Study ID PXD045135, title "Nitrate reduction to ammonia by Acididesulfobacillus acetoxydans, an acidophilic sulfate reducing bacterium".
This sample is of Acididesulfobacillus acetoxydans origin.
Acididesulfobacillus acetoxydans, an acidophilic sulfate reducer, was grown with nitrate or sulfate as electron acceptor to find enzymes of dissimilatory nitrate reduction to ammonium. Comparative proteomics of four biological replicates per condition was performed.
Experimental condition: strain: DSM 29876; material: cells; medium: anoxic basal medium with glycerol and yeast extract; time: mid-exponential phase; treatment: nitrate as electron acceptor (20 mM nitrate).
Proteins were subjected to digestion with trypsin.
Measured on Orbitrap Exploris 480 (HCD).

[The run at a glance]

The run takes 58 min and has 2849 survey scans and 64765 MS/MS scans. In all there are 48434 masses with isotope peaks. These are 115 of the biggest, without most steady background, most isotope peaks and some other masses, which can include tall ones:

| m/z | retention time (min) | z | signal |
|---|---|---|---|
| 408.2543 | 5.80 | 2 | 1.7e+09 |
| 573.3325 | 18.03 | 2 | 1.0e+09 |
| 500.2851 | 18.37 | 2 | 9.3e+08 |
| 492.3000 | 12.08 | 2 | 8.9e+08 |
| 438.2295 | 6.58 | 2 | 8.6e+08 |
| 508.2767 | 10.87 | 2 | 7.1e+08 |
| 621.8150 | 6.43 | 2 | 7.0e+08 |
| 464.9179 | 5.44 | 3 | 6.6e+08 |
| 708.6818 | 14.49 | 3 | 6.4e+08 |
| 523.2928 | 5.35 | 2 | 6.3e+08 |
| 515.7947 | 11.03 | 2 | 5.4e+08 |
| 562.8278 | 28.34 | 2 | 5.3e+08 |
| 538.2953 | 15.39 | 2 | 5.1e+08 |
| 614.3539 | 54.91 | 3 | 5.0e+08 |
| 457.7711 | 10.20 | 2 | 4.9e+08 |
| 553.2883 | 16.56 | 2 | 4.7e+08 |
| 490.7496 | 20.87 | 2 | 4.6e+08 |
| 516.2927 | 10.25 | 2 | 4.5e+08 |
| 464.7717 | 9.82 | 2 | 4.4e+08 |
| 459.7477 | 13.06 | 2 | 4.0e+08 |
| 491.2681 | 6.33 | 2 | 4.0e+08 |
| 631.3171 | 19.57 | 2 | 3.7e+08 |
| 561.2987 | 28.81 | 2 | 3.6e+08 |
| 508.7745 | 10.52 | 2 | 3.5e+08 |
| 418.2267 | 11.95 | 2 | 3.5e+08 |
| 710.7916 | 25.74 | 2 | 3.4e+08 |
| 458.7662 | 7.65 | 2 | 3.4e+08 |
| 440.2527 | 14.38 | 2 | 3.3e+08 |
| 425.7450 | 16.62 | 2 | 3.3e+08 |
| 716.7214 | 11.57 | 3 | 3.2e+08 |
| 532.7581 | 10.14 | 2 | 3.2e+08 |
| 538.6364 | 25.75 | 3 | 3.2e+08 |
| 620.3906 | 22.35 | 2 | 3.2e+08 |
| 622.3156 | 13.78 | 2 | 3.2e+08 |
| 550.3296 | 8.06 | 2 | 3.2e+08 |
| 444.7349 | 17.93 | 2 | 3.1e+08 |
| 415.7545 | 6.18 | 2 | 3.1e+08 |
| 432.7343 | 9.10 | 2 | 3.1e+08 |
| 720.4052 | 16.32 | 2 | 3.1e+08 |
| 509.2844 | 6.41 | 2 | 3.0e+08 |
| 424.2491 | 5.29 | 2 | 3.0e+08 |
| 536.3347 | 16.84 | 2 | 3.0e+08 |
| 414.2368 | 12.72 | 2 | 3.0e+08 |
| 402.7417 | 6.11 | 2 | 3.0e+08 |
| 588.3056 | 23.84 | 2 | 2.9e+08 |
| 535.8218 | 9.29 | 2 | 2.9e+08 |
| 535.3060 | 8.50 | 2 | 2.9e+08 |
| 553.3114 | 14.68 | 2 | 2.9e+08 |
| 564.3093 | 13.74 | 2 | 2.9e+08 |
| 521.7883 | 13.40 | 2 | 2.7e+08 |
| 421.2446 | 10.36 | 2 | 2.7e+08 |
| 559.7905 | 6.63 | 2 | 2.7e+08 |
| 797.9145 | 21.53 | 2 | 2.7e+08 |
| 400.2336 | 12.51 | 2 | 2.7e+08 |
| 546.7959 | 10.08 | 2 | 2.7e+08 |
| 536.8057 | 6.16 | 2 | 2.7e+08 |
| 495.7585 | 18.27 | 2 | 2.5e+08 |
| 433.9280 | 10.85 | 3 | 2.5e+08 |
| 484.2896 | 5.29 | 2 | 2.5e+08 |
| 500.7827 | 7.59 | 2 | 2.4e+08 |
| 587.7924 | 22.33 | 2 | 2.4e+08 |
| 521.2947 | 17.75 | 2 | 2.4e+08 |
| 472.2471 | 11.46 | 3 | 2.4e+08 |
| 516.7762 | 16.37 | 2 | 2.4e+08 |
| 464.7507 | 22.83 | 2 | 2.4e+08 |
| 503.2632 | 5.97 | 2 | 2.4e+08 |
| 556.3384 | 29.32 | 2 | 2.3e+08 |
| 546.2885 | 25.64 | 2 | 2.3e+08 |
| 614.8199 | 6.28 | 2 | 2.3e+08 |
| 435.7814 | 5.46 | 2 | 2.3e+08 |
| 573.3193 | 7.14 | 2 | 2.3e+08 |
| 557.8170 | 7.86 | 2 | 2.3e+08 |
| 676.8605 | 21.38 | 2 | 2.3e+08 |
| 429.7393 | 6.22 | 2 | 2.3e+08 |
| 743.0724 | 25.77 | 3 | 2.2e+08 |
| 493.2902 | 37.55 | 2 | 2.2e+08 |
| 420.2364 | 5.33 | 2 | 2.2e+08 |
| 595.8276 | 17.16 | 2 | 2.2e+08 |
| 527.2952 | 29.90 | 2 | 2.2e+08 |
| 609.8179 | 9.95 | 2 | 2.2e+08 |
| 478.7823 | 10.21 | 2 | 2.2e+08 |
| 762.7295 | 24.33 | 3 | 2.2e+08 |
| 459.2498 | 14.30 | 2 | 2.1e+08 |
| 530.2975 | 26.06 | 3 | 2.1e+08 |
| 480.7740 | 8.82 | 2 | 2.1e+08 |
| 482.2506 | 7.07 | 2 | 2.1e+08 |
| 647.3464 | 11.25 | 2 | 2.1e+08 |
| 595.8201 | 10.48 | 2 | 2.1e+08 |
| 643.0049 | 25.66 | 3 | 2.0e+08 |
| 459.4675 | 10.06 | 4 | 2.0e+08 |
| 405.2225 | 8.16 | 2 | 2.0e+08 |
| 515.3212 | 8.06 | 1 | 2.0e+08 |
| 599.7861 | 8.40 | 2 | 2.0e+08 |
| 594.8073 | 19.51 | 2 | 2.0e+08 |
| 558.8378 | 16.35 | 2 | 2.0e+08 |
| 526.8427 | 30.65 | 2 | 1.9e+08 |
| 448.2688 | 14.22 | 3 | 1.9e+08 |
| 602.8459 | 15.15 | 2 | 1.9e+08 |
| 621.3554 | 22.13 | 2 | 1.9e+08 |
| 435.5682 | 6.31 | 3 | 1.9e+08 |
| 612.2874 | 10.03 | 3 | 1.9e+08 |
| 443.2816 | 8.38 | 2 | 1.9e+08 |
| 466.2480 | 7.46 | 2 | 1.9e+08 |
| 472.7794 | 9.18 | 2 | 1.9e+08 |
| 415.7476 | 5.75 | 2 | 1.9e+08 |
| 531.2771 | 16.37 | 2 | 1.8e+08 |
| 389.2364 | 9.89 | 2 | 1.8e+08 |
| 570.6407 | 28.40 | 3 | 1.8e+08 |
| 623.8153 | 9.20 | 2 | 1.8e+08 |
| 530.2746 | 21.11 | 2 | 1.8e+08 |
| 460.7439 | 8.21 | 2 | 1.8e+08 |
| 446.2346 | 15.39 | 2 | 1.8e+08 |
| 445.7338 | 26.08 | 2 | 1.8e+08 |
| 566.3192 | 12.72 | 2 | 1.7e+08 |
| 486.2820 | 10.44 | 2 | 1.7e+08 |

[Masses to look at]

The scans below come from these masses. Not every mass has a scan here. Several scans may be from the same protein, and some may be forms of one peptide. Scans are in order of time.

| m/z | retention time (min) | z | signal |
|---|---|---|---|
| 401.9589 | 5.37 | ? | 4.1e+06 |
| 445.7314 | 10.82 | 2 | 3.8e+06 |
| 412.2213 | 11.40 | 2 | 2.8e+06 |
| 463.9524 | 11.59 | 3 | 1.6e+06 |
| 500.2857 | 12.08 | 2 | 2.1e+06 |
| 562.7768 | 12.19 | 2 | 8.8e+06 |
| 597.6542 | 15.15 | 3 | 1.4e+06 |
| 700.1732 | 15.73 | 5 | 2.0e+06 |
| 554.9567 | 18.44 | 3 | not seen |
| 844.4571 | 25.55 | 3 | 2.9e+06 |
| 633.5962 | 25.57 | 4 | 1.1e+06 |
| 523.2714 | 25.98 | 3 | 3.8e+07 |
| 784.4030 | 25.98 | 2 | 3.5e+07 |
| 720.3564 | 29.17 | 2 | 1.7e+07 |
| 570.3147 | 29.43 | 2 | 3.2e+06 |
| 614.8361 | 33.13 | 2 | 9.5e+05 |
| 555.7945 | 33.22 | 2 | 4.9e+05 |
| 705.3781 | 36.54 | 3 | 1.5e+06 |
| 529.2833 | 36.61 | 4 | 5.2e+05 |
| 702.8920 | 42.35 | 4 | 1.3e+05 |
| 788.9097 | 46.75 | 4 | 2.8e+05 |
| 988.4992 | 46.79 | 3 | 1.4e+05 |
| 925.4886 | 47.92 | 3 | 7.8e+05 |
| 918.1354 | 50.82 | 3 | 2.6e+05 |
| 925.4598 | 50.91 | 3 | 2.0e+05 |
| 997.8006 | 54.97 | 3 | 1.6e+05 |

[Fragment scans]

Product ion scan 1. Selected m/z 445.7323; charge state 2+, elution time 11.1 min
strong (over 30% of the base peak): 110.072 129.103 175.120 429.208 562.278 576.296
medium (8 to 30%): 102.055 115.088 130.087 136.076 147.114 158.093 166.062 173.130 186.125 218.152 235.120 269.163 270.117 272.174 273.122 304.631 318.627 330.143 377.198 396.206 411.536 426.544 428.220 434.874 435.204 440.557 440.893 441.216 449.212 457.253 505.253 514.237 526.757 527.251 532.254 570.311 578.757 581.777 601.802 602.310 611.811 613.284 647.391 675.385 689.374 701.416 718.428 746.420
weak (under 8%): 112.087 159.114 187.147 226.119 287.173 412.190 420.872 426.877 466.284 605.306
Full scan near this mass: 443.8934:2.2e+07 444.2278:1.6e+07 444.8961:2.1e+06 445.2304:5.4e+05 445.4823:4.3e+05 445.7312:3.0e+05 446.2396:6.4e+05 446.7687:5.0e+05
Identified fragments:
y1 +R 175.12
y3 +AM 377.20
y4 +Q 505.25
y5 +A 576.30
y6 +L 689.37
y1-NH3 158.09
R-NH3 immonium 112.09
Match: GGSLAQAMR - high
From: Bacterial general secretion pathway protein F signature (DEACI_1507, A0A8S0WP01)

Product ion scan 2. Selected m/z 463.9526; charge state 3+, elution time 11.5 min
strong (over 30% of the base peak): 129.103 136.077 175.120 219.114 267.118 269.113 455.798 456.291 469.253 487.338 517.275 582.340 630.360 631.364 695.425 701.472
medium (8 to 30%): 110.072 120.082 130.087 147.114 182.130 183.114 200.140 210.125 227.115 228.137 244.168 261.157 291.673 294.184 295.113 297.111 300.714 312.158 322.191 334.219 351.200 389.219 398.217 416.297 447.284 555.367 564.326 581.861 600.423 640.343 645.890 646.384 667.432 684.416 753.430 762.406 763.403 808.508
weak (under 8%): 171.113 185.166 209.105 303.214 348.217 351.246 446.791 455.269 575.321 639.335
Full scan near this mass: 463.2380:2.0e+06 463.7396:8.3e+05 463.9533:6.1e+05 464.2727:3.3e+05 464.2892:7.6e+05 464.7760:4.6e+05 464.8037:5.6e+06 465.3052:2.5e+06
Identified fragments:
y1 +K 147.11
y2 +N 261.16
y3 +H 398.22
y4 +A 469.25
y10^2 581.86
y11^2 +Q 645.89
b2 +VQ 228.14
b5 +RPT 582.34
b5^2 291.67
b6 +L 695.43
b6^2 348.22
b7 +I 808.51
y1-H2O 129.10
y1-NH3 130.09
b2-H2O 210.13
b5-H2O 564.33
a2 200.14
a6 667.43
int(LAH) 322.19
H immonium 110.07
Match: VQRPTLILAHNK - very high
From: UvrABC system protein B (uvrB, A0A8S0XAC8)

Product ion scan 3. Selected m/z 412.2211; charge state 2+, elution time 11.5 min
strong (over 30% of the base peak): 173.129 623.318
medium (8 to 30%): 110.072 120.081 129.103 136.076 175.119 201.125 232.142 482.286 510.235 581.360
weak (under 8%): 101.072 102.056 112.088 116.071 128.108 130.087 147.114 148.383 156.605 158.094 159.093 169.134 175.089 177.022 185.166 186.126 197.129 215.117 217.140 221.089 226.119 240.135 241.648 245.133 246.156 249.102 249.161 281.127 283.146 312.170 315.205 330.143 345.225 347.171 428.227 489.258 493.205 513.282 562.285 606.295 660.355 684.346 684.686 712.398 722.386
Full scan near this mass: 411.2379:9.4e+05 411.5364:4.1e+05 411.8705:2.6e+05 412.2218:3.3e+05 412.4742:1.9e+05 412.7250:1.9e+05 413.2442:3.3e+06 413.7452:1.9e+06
Identified fragments:
y1 +R 175.12
y2 +G 232.14
y3 +D 347.17
y4 +Y 510.24
y5 +L 623.32
y6 +V 722.39
b2 +TV 201.13
y1-NH3 158.09
y2-NH3 215.12
y3-NH3 330.14
y4-NH3 493.21
y5-NH3 606.30
a2 173.13
R-NH3 immonium 112.09
Y immonium 136.08
Match: TVLYDGR - very high
From: DNA-directed RNA polymerase subunit beta (rpoB, A0A8S0VVU2)

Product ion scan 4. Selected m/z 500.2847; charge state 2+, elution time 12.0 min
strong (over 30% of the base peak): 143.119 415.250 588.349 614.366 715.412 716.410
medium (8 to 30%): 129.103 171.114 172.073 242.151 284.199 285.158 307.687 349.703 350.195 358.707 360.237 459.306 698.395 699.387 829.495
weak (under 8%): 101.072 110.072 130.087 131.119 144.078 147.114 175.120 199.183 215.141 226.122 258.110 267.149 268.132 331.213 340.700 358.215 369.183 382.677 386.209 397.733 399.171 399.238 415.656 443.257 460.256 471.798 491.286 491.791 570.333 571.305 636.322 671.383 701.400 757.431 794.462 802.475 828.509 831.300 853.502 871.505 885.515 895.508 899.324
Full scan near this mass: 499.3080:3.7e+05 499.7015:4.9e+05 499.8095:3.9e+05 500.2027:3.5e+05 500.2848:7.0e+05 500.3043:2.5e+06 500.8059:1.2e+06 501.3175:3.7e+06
Identified fragments:
y1 +R 175.12
y5 614.37
y5^2 307.69
y6 +T 715.41
y6^2 358.22
y7 +I 828.51
y8 +G 885.52
y8^2 443.26
b2 +NG 172.07
b3 +I 285.16
b4 +T 386.21
y6-NH3 698.40
y6-NH3^2 349.70
b3-H2O 267.15
b3-NH3 268.13
b4-NH3 369.18
a2 144.08
precursor-H2O^2 491.29
Q immonium 101.07
precursor-H2O^2+i 491.79
Match: NGITPQTIR - very high
From: UvrABC system protein B (uvrB, A0A8S0XAC8)
Probable co-eluting peptide: GLIQEVGRK [z=2] - y1 147.11, b2 171.11, b3 284.20, y3 360.24, y4 459.31, y5 588.35, y6 716.41, y7 829.50

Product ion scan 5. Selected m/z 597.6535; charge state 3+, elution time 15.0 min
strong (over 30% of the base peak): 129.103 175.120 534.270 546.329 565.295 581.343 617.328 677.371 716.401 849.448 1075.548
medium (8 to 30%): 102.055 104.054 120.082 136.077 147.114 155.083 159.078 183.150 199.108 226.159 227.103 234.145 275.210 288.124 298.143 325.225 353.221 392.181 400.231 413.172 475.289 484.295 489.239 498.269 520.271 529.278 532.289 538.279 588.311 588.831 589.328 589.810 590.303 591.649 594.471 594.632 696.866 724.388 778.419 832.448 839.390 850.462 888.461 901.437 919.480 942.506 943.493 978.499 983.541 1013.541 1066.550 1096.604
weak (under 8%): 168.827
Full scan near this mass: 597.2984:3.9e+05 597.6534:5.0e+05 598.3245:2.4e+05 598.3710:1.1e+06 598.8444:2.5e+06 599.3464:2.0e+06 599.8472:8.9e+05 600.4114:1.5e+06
Identified fragments:
y1 +K 147.11
y2 +K 275.21
y4 +AE 475.29
y5 +A 546.33
y6 +M 677.37
y7 +T 778.42
y8 +A 849.45
y9 +E 978.50
y10 +P 1075.55
y10^2 538.28
b2 +KP 226.16
b3 +V 325.23
b5 +YE 617.33
b6 +V 716.40
b8 +PE 942.51
b9 +A 1013.54
y1-H2O 129.10
y10-H2O^2 529.28
b9-H2O^2 498.27
precursor-H2O^3 591.65
int(PE-CO) 199.11
int(PE) 227.10
int(PEA) 298.14
int(PVYE) 489.24
int(PVYEV) 588.31
E immonium 102.06
M immonium 104.05
Y immonium 136.08
Match: KPVYEVPEATMAAEKK - very high
From: UvrABC system protein B (uvrB, A0A8S0XAC8)

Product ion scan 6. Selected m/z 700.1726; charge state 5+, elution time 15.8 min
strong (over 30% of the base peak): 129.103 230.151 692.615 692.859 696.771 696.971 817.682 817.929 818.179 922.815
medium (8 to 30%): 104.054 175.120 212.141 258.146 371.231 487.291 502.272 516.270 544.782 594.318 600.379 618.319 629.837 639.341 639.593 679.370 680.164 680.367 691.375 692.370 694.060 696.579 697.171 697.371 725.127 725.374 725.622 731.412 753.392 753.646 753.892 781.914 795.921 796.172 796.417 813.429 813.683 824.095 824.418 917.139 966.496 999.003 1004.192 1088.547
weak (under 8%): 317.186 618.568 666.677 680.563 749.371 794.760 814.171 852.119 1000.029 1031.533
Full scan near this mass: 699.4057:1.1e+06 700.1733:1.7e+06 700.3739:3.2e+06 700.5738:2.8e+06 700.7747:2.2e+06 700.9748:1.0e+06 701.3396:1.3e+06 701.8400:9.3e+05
Identified fragments: none
Match: not identified

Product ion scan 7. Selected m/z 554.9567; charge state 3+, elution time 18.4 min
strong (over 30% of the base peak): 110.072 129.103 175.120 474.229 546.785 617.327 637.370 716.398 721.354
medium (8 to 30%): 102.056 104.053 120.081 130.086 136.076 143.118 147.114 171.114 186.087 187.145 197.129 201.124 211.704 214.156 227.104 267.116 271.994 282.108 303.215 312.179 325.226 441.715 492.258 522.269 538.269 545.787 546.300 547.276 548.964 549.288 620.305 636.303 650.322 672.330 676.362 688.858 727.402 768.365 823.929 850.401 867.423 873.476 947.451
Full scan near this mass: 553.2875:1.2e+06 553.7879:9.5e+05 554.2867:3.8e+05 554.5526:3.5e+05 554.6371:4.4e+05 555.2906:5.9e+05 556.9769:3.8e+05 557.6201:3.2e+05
Compared with scan 5, this peptide measures about 128.09 Da lighter. Shared peaks include scan 5's b3, b5, b6 and y1. Moved by the same mass, divided by the ion's charge: scan 5's y7 to 650.32 (y6 here), y8 to 721.35 (y7 here), y9 to 850.40 (y8 here), y10 to 947.45 (y9 here), y10^2 to 474.23 (y9^2 here).
Identified fragments:
y1 +K 147.11
y6 650.32
y7 +A 721.35
y8 +E 850.40
y9 +P 947.45
y9^2 474.23
b3 +KPV 325.23
b5 +YE 617.33
b6 +V 716.40
y1-H2O 129.10
y1-NH3 130.09
b10-NH3^2 549.29
E immonium 102.06
M immonium 104.05
Y immonium 136.08
Match: KPVYEVPEATMAAEK - very high
From: UvrABC system protein B (uvrB, A0A8S0XAC8)

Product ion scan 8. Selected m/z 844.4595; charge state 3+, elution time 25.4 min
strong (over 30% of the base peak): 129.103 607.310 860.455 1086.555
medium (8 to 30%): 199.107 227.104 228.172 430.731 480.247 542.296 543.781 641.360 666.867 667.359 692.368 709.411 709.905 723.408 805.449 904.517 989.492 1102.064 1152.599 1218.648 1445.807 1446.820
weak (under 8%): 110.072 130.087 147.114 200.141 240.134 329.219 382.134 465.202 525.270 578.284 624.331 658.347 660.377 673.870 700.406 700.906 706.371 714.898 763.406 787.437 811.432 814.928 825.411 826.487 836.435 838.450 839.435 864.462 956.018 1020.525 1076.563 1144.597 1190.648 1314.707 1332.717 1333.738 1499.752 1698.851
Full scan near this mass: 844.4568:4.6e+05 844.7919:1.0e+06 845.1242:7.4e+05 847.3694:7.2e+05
Identified fragments:
y1 +K 147.11
y5 607.31
y6 +V 706.37
y7 +G 763.41
y8 +P 860.46
y8^2 430.73
y9 +E 989.49
y10 +P 1086.56
y10^2 543.78
y14 1499.75
y18^2 956.02
y19^2 +E 1020.53
y20^2 +Y 1102.06
y21^2 +T 1152.60
y22^3 +K 811.43
b2 +VK 228.17
b3 +T 329.22
b6 +YEA 692.37
b7 +I 805.45
b8 +V 904.52
b12 1332.72
b12^2 666.87
b13 +I 1445.81
b13^2 723.41
y1-H2O 129.10
y1-NH3 130.09
b7-H2O 787.44
b12-H2O 1314.71
b12-NH3^2 658.35
b13-NH3^2 714.90
precursor-H2O^3 838.45
int(PE-CO) 199.11
int(PE) 227.10
int(TYEA) 465.20
int(PEPGV) 480.25
b13+i 1446.82
Match: VKTYEAIVKGENIPEPGVPESFK - very high
From: DNA-directed RNA polymerase subunit beta (rpoB, A0A8S0VVU2)

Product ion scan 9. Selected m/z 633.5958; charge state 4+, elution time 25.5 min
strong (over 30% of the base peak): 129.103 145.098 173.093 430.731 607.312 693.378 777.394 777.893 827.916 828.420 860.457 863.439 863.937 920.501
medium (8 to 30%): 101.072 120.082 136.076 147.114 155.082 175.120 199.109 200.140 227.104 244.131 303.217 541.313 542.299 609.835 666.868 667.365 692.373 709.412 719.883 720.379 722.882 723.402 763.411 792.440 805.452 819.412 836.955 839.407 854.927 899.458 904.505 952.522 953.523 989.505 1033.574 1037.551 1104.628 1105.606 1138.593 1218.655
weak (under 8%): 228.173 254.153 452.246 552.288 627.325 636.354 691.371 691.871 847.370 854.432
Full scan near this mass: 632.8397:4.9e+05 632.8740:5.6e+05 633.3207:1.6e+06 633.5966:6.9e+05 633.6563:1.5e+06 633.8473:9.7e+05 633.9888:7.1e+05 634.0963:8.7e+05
Same neutral mass as scan 8, at another charge and at about the same time. The peaks in common include scan 8's b12^2, b13^2, y1, y5, y7, y8, y8^2 and y9.
Identified fragments:
y1 +K 147.11
y5 607.31
y7 +GV 763.41
y8 +P 860.46
y8^2 430.73
y9 +E 989.51
y16^2 863.94
y17^2 +I 920.50
b2 +VK 228.17
b6 692.37
b7 +I 805.45
b8 +V 904.51
b11 +KGE 1218.66
b11^2 609.84
b12^2 +N 666.87
b13^2 +I 723.40
y1-H2O 129.10
int(PGV) 254.15
F immonium 120.08
Y immonium 136.08
b12^2+i 667.37
Match: VKTYEAIVKGENIPEPGVPESFK - very high
From: DNA-directed RNA polymerase subunit beta (rpoB, A0A8S0VVU2)
Probable co-eluting peptide: TAATDGYNAIQVGFGEKR [z=3] - b2 173.09, y1 175.12, b3 244.13, y2 303.22, y5 636.35, y7 792.44, y10 1104.63

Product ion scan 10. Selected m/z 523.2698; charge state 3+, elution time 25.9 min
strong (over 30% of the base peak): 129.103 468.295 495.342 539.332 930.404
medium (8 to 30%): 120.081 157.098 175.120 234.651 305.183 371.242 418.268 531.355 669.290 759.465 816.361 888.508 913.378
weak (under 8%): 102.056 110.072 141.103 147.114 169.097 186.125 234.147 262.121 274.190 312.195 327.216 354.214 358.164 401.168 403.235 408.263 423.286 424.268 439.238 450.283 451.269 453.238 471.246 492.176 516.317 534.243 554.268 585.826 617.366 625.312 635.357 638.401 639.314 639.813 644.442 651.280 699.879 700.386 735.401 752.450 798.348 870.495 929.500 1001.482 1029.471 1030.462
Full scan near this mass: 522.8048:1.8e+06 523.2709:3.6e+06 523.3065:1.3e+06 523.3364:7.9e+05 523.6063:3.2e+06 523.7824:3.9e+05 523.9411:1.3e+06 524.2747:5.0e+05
Identified fragments:
y1 +R 175.12
y2 +V 274.19
y3 +P 371.24
y3^2 186.13
y4 +P 468.30
y4^2 234.65
y5 +A 539.33
y6 +V 638.40
y7 +N 752.45
b3 +KYF 439.24
b4 +D 554.27
b5 +D 669.29
b6 +F 816.36
b7 +N 930.40
b8 +V 1029.47
y3-NH3 354.21
y4-H2O 450.28
y4-NH3 451.27
b5-H2O 651.28
b6-H2O 798.35
b7-NH3 913.38
a8 1001.48
int(AP-CO) 141.10
int(AP) 169.10
int(FN) 262.12
int(DDFN) 492.18
F immonium 120.08
Match: KYFDDFNVAPPVR - very high
From: DsrC-like domain (DEACI_0677, A0A8S0W1W2)
Probable co-eluting peptide: GVEDILIASK [z=2] - y1 147.11, b2 157.10, y2 234.15, y3 305.18, b4 401.17, y4 418.27, y5 531.36, y6 644.44, y7 759.47, y8 888.51

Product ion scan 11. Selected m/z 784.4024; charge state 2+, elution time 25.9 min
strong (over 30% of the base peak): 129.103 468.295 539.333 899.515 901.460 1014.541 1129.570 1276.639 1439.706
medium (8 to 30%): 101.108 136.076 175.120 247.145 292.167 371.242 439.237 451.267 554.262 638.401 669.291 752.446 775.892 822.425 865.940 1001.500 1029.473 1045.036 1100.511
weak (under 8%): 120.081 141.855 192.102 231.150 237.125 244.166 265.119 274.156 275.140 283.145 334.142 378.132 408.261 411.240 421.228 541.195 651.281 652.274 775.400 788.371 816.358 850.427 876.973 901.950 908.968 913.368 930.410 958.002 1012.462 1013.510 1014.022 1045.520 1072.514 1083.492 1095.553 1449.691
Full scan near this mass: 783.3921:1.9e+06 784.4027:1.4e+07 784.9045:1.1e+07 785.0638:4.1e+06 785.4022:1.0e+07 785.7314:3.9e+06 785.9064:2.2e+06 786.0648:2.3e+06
The same neutral mass as scan 10, at another charge and at about the same time. The peaks in common include scan 10's b7, b8, y1, y3, y4, y5, y6 and y7.
Identified fragments:
y1 +R 175.12
y3 +PV 371.24
y4 +P 468.30
y5 +A 539.33
y6 +V 638.40
y7 +N 752.45
y8 +F 899.52
y9 +D 1014.54
y10 +D 1129.57
y11 +F 1276.64
y12 +Y 1439.71
b2 +KY 292.17
b3 +F 439.24
b4 +D 554.26
b5 +D 669.29
b6 +F 816.36
b7 +N 930.41
b8 +V 1029.47
b9 +A 1100.51
y4-NH3 451.27
b2-H2O 274.16
b2-NH3 275.14
b3-H2O 421.23
b5-H2O 651.28
b9-NH3 1083.49
a1 101.11
a3 411.24
a9 1072.51
precursor-H2O^2 775.40
precursor-NH3^2 775.89
int(FDD) 378.13
int(YFDD) 541.20
F immonium 120.08
Y immonium 136.08
Match: KYFDDFNVAPPVR - very high
From: DsrC-like domain (DEACI_0677, A0A8S0W1W2)

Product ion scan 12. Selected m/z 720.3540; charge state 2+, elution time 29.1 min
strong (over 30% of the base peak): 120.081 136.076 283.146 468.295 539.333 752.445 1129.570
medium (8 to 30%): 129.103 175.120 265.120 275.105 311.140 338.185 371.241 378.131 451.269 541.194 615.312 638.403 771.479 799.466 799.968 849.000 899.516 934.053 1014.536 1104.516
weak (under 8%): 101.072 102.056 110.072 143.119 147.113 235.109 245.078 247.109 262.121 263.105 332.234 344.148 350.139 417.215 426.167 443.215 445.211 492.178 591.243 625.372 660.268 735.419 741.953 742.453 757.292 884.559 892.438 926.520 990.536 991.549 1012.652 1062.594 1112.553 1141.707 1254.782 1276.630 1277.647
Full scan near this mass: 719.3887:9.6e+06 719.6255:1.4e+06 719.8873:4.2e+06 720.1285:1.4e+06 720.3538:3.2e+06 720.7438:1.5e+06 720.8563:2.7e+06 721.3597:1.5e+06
Compared with scan 10, this peptide measures about 128.09 Da lighter. The peaks in common include scan 10's y1, y3, y4, y5, y6 and y7. Moved by the same mass: scan 10's b3 to 311.14 (b2 here), b4 to 426.17 (b3 here), b5 to 541.19 (b4 here).
Identified fragments:
y1 +R 175.12
y3 +PV 371.24
y4 +P 468.30
y5 +A 539.33
y6 +V 638.40
y7 +N 752.45
y8 +F 899.52
y9 +D 1014.54
y10 +D 1129.57
y11 +F 1276.63
b2 +YF 311.14
b3 +D 426.17
b4 +D 541.19
y4-NH3 451.27
y7-NH3 735.42
y10-NH3 1112.55
a2 283.15
int(FD-CO) 235.11
int(FN) 262.12
int(FD) 263.11
int(FDD) 378.13
int(DDFN) 492.18
F immonium 120.08
Y immonium 136.08
Match: YFDDFNVAPPVR - very high
From: DsrC-like domain (DEACI_0677, A0A8S0W1W2)
Probable co-eluting peptide: EYGLVDEVIEKIPVKDGKK [z=3] - y1 147.11, y3 332.23, b3 350.14, y7 771.48, y8 884.56, y9 1012.65, y10 1141.71, y11 1254.78

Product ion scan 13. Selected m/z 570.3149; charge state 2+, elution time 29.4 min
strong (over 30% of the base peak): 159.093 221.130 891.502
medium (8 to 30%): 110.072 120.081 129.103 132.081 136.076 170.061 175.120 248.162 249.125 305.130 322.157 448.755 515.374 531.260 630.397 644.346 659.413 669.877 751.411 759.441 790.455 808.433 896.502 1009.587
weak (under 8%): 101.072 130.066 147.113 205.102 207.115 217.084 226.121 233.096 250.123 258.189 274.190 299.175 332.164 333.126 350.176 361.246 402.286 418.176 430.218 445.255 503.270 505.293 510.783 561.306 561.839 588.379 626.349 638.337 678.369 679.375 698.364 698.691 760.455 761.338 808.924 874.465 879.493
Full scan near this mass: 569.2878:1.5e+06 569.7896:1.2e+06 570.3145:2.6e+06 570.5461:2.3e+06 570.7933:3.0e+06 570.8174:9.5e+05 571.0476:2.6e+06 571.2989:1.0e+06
Identified fragments:
y1 +K 147.11
y2 +T 248.16
y3 +I 361.25
y5 +NL 588.38
y6 +A 659.41
y7 +M 790.46
y8 +T 891.50
b2 +TF 249.13
b3 +T 350.18
y1-H2O 129.10
y9-H2O^2 510.78
b3-H2O 332.16
a2 221.13
precursor-H2O^2 561.31
int(ANL) 299.18
int(TMAN) 418.18
int(MANL) 430.22
F immonium 120.08
Match: TFTMANLITK - very high
From: UvrABC system protein B (uvrB, A0A8S0XAC8)
Probable co-eluting peptide: WYADKNYSELLHEDLKVR [z=4] - y1 175.12, y2 274.19, y3 402.29, y4 515.37, y5 630.40, y6 759.44, y7 896.50, y8 1009.59

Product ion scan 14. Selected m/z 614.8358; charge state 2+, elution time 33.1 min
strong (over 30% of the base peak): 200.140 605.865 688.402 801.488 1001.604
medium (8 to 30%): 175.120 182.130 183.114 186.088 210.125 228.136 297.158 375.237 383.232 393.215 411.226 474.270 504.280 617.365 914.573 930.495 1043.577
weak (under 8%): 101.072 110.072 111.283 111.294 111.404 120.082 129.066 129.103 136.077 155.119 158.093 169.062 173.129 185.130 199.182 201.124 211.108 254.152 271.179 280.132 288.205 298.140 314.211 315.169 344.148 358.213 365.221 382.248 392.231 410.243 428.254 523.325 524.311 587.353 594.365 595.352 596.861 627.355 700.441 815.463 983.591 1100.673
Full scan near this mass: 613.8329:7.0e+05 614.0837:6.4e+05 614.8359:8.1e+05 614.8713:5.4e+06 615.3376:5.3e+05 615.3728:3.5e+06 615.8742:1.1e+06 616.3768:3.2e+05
Identified fragments:
y1 +R 175.12
y2 +I 288.21
y4 +GE 474.27
y5 +L 587.35
y6 +L 700.44
y7 +D 815.46
y8 +D 930.50
y9 +I 1043.58
b2 +GQ 186.09
b2-NH3 169.06
a2 158.09
a3 271.18
Q immonium 101.07
Match: GQIDDLLGEIR - high
From: UvrABC system protein B (uvrB, A0A8S0XAC8)
Probable co-eluting peptide: QVSLLALESIR [z=2] - b2 228.14, b3 315.17, y3 375.24, b4 428.25, y4 504.28, y5 617.37, y6 688.40, y7 801.49, y8 914.57, y9 1001.60, y10 1100.67

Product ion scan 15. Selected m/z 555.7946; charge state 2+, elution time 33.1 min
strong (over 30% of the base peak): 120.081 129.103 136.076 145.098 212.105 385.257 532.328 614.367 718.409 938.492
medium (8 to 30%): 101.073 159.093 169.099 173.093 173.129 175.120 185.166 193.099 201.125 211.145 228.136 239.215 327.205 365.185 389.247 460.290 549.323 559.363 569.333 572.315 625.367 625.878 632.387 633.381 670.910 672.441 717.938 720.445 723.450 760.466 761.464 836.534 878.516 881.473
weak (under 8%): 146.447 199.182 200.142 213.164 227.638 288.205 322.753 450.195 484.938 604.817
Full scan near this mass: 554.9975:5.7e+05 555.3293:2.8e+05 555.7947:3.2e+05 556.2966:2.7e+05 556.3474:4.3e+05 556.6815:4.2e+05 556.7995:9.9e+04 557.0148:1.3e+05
Identified fragments:
y1 +R 175.12
y2 +L 288.21
y3 +P 385.26
y4 +F 532.33
y5 +W 718.41
y6 +Y 881.47
y7 +G 938.49
b2 +AT 173.09
b3-H2O 212.11
a2 145.10
int(PL) 211.15
F immonium 120.08
Y immonium 136.08
W immonium 159.09
Match: ATGYWFPLR - very high
From: L-galactonate transporter (DEACI_3354, A0A8S0Y419)

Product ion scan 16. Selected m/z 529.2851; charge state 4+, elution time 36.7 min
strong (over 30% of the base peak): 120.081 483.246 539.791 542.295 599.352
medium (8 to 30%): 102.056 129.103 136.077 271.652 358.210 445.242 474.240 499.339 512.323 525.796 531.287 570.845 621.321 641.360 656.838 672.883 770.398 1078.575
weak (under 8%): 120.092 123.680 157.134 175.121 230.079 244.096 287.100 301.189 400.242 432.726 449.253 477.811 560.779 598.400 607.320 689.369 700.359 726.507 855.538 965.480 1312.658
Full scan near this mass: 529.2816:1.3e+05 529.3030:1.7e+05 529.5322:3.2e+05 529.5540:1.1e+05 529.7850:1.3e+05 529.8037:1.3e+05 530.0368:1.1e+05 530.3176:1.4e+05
Identified fragments:
y3 +PGK 301.19
y4 +G 358.21
y5 +S 445.24
y6 +P 542.30
y6^2 271.65
y7 +F 689.37
b7^2 432.73
b8 +T 965.48
b8^2 483.25
b9 +I 1078.58
b9^2 539.79
b10^2 +Y 621.32
b11 +A 1312.66
b11^2 656.84
y1-H2O 129.10
b8-H2O^2 474.24
F immonium 120.08
Y immonium 136.08
Match: DVHRDLQTIYALFPSGPGK - very high
From: DsrC-like domain (DEACI_0677, A0A8S0W1W2)
Probable co-eluting peptide: LRLEEEFGGEVEKVPVKR [z=4] - y1 175.12, y4 499.34, b4 512.32, b5 641.36, y6 726.51

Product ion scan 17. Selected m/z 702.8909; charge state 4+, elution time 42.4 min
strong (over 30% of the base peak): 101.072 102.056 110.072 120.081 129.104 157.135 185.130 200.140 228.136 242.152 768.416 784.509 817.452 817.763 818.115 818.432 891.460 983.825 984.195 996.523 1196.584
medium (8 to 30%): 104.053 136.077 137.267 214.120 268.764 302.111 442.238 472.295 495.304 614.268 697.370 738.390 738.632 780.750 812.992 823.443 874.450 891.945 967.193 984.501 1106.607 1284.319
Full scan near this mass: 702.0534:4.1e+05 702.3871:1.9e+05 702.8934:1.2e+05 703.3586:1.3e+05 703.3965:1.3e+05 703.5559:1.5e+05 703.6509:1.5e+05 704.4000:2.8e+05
Identified fragments: none
Match: unidentified

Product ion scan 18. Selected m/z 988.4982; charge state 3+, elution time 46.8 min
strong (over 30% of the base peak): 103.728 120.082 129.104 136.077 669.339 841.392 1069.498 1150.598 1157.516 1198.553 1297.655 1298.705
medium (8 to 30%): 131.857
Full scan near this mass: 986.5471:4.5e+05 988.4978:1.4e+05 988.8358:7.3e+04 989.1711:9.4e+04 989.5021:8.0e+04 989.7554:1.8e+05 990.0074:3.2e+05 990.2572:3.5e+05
Identified fragments:
y5 669.34
y7 +GD 841.39
y9 +DL 1069.50
y10 +E 1198.55
b11 1150.60
b12 +F 1297.66
F immonium 120.08
Y immonium 136.08
Match: IEVSAGHPYPVFLGANLEDLGDYMLSR - low
From: 3-dehydroquinate synthase (aroB, A0A8S0W3E5), if the peptide is right

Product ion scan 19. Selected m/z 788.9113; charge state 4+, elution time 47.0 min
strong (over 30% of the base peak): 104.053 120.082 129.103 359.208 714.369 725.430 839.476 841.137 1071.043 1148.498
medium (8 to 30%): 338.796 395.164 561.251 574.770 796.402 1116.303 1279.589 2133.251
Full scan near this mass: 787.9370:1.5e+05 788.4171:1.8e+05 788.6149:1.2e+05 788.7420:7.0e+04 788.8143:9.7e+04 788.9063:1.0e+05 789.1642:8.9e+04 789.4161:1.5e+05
Identified fragments:
y3 +PSR 359.21
y7 725.43
y8 +N 839.48
b9^2 574.77
b10 +M 1279.59
M immonium 104.05
F immonium 120.08
Match: IMRQEDMPFMPDGTPIEIVLNPLGVPSR - low
From: DNA-directed RNA polymerase subunit beta (rpoB, A0A8S0VVU2), if the peptide is right

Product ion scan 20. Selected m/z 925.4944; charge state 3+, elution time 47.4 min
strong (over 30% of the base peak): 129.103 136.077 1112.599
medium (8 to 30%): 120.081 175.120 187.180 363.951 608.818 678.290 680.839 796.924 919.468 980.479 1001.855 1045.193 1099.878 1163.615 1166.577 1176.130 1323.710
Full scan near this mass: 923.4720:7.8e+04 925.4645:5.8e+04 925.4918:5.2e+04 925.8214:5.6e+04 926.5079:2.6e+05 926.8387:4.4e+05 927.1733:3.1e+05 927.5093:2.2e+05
Identified fragments: none
Match: no reliable match

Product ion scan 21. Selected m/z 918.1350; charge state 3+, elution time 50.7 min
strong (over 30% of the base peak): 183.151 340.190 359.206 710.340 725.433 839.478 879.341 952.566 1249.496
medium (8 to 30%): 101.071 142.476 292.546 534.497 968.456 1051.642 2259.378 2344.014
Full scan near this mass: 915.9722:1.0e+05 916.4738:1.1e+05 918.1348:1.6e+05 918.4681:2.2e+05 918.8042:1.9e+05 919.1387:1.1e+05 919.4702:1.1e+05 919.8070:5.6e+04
Identified fragments:
y3 +PSR 359.21
y7 725.43
y8 +N 839.48
y9 +L 952.57
y10 +V 1051.64
b7 879.34
b11 1249.50
a1 101.07
int(PIE) 340.19
Match: QEDMPFMPDGTPIEIVLNPLGVPSR - high
From: DNA-directed RNA polymerase subunit beta (rpoB, A0A8S0VVU2)

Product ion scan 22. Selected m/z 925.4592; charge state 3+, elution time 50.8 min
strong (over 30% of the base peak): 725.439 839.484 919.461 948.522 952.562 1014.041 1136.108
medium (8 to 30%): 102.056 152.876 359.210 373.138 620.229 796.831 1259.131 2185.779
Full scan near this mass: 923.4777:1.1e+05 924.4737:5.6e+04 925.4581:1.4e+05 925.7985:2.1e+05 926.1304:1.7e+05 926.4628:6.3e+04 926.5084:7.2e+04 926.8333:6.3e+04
Identified fragments:
y3 +PSR 359.21
y7 725.44
y8 +N 839.48
y9 +L 952.56
y18^2 948.52
y19^2 +M 1014.04
y21^2 +PF 1136.11
y23^2 +DM 1259.13
b3 +QED 373.14
precursor-H2O^3 919.46
E immonium 102.06
Match: QEDMPFMPDGTPIEIVLNPLGVPSR with a sodium ion in place of a proton (+21.982 Da) (unlocalised) - low
From: DNA-directed RNA polymerase subunit beta (rpoB, A0A8S0VVU2), if the peptide is right

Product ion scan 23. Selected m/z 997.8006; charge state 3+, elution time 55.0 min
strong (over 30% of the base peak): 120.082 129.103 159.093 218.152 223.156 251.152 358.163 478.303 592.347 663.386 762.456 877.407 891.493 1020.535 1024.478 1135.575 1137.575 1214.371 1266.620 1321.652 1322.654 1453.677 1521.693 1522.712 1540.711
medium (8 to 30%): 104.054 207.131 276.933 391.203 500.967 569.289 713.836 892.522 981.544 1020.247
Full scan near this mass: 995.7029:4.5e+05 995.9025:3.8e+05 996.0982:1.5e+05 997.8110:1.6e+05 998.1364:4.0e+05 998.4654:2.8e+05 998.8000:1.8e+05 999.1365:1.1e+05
Identified fragments:
y2 +AK 218.15
y4 +FL 478.30
y5 +N 592.35
y6 +A 663.39
y7 +V 762.46
y8 +E 891.49
y9 +E 1020.54
y10 +D 1135.58
y11 +W 1321.65
b2 +HI 251.15
b8 877.41
b9 +F 1024.48
b10 +L 1137.58
b10^2 569.29
b11 +E 1266.62
y1-H2O 129.10
y13-NH3 1522.71
b14-H2O 1521.69
a2 223.16
int(LDE) 358.16
M immonium 104.05
F immonium 120.08
W immonium 159.09
y11+i 1322.65
Match: HIPLDEDGFLEDASMWDEEVANFLAK - very high
From: DsrC-like domain (DEACI_0677, A0A8S0W1W2)

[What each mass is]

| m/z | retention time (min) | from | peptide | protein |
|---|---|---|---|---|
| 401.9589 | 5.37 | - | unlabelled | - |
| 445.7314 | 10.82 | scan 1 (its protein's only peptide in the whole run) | GGSLAQAMR | Bacterial general secretion pathway protein F signature (A0A8S0WP01) (rests on one peptide) |
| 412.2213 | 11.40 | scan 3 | TVLYDGR | rpoB |
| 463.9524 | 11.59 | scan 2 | VQRPTLILAHNK | uvrB |
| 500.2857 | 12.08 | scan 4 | NGITPQTIR | uvrB |
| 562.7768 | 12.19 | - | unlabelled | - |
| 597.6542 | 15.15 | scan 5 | KPVYEVPEATMAAEKK | uvrB |
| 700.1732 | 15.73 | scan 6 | unlabelled | - |
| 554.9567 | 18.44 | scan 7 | KPVYEVPEATMAAEK | uvrB |
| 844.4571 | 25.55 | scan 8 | VKTYEAIVKGENIPEPGVPESFK | rpoB |
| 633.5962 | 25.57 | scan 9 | VKTYEAIVKGENIPEPGVPESFK | rpoB |
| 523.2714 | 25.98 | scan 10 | KYFDDFNVAPPVR | DsrC-like domain (A0A8S0W1W2) |
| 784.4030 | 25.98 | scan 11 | KYFDDFNVAPPVR | DsrC-like domain (A0A8S0W1W2) |
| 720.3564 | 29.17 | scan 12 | YFDDFNVAPPVR | DsrC-like domain (A0A8S0W1W2) |
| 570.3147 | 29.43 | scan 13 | TFTMANLITK | uvrB |
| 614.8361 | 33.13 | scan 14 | GQIDDLLGEIR | uvrB |
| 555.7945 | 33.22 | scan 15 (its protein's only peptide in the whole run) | ATGYWFPLR | L-galactonate transporter (A0A8S0Y419) (rests on one peptide) |
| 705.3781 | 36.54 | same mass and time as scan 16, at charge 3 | DVHRDLQTIYALFPSGPGK | DsrC-like domain (A0A8S0W1W2) |
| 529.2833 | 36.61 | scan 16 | DVHRDLQTIYALFPSGPGK | DsrC-like domain (A0A8S0W1W2) |
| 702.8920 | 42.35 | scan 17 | unlabelled | - |
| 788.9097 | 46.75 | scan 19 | IMRQEDMPFMPDGTPIEIVLNPLGVPSR (uncertain) | rpoB, if the peptide is right |
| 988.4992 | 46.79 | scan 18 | IEVSAGHPYPVFLGANLEDLGDYMLSR (uncertain) | aroB, if the peptide is right |
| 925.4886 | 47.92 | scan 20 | unlabelled | - |
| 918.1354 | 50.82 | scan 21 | QEDMPFMPDGTPIEIVLNPLGVPSR | rpoB |
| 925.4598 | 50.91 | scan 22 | QEDMPFMPDGTPIEIVLNPLGVPSR + a sodium ion in place of a proton (+21.982 Da) (site open) (only a guess) | rpoB, if the peptide is right |
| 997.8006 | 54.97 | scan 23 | HIPLDEDGFLEDASMWDEEVANFLAK | DsrC-like domain (A0A8S0W1W2) |

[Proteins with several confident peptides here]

- Scans 2, 4, 5, 7, 13 and 14: 6 peptides of UvrABC system protein B (uvrB, A0A8S0XAC8). These scans cover residues 44-65, 427-437 and 579-603 of its 694 residues.
- Scans 3, 8, 9 and 21: 3 peptides of DNA-directed RNA polymerase subunit beta (rpoB, A0A8S0VVU2). These scans cover residues 845-869, 919-925 and 1011-1033 of its 1121 residues. Scans 19 and 22 may belong here too.
- Scans 10, 11, 12, 16 and 23: 4 peptides of DsrC-like domain (DEACI_0677, A0A8S0W1W2). These scans cover residues 10-35, 54-66 and 71-89 of its 104 residues.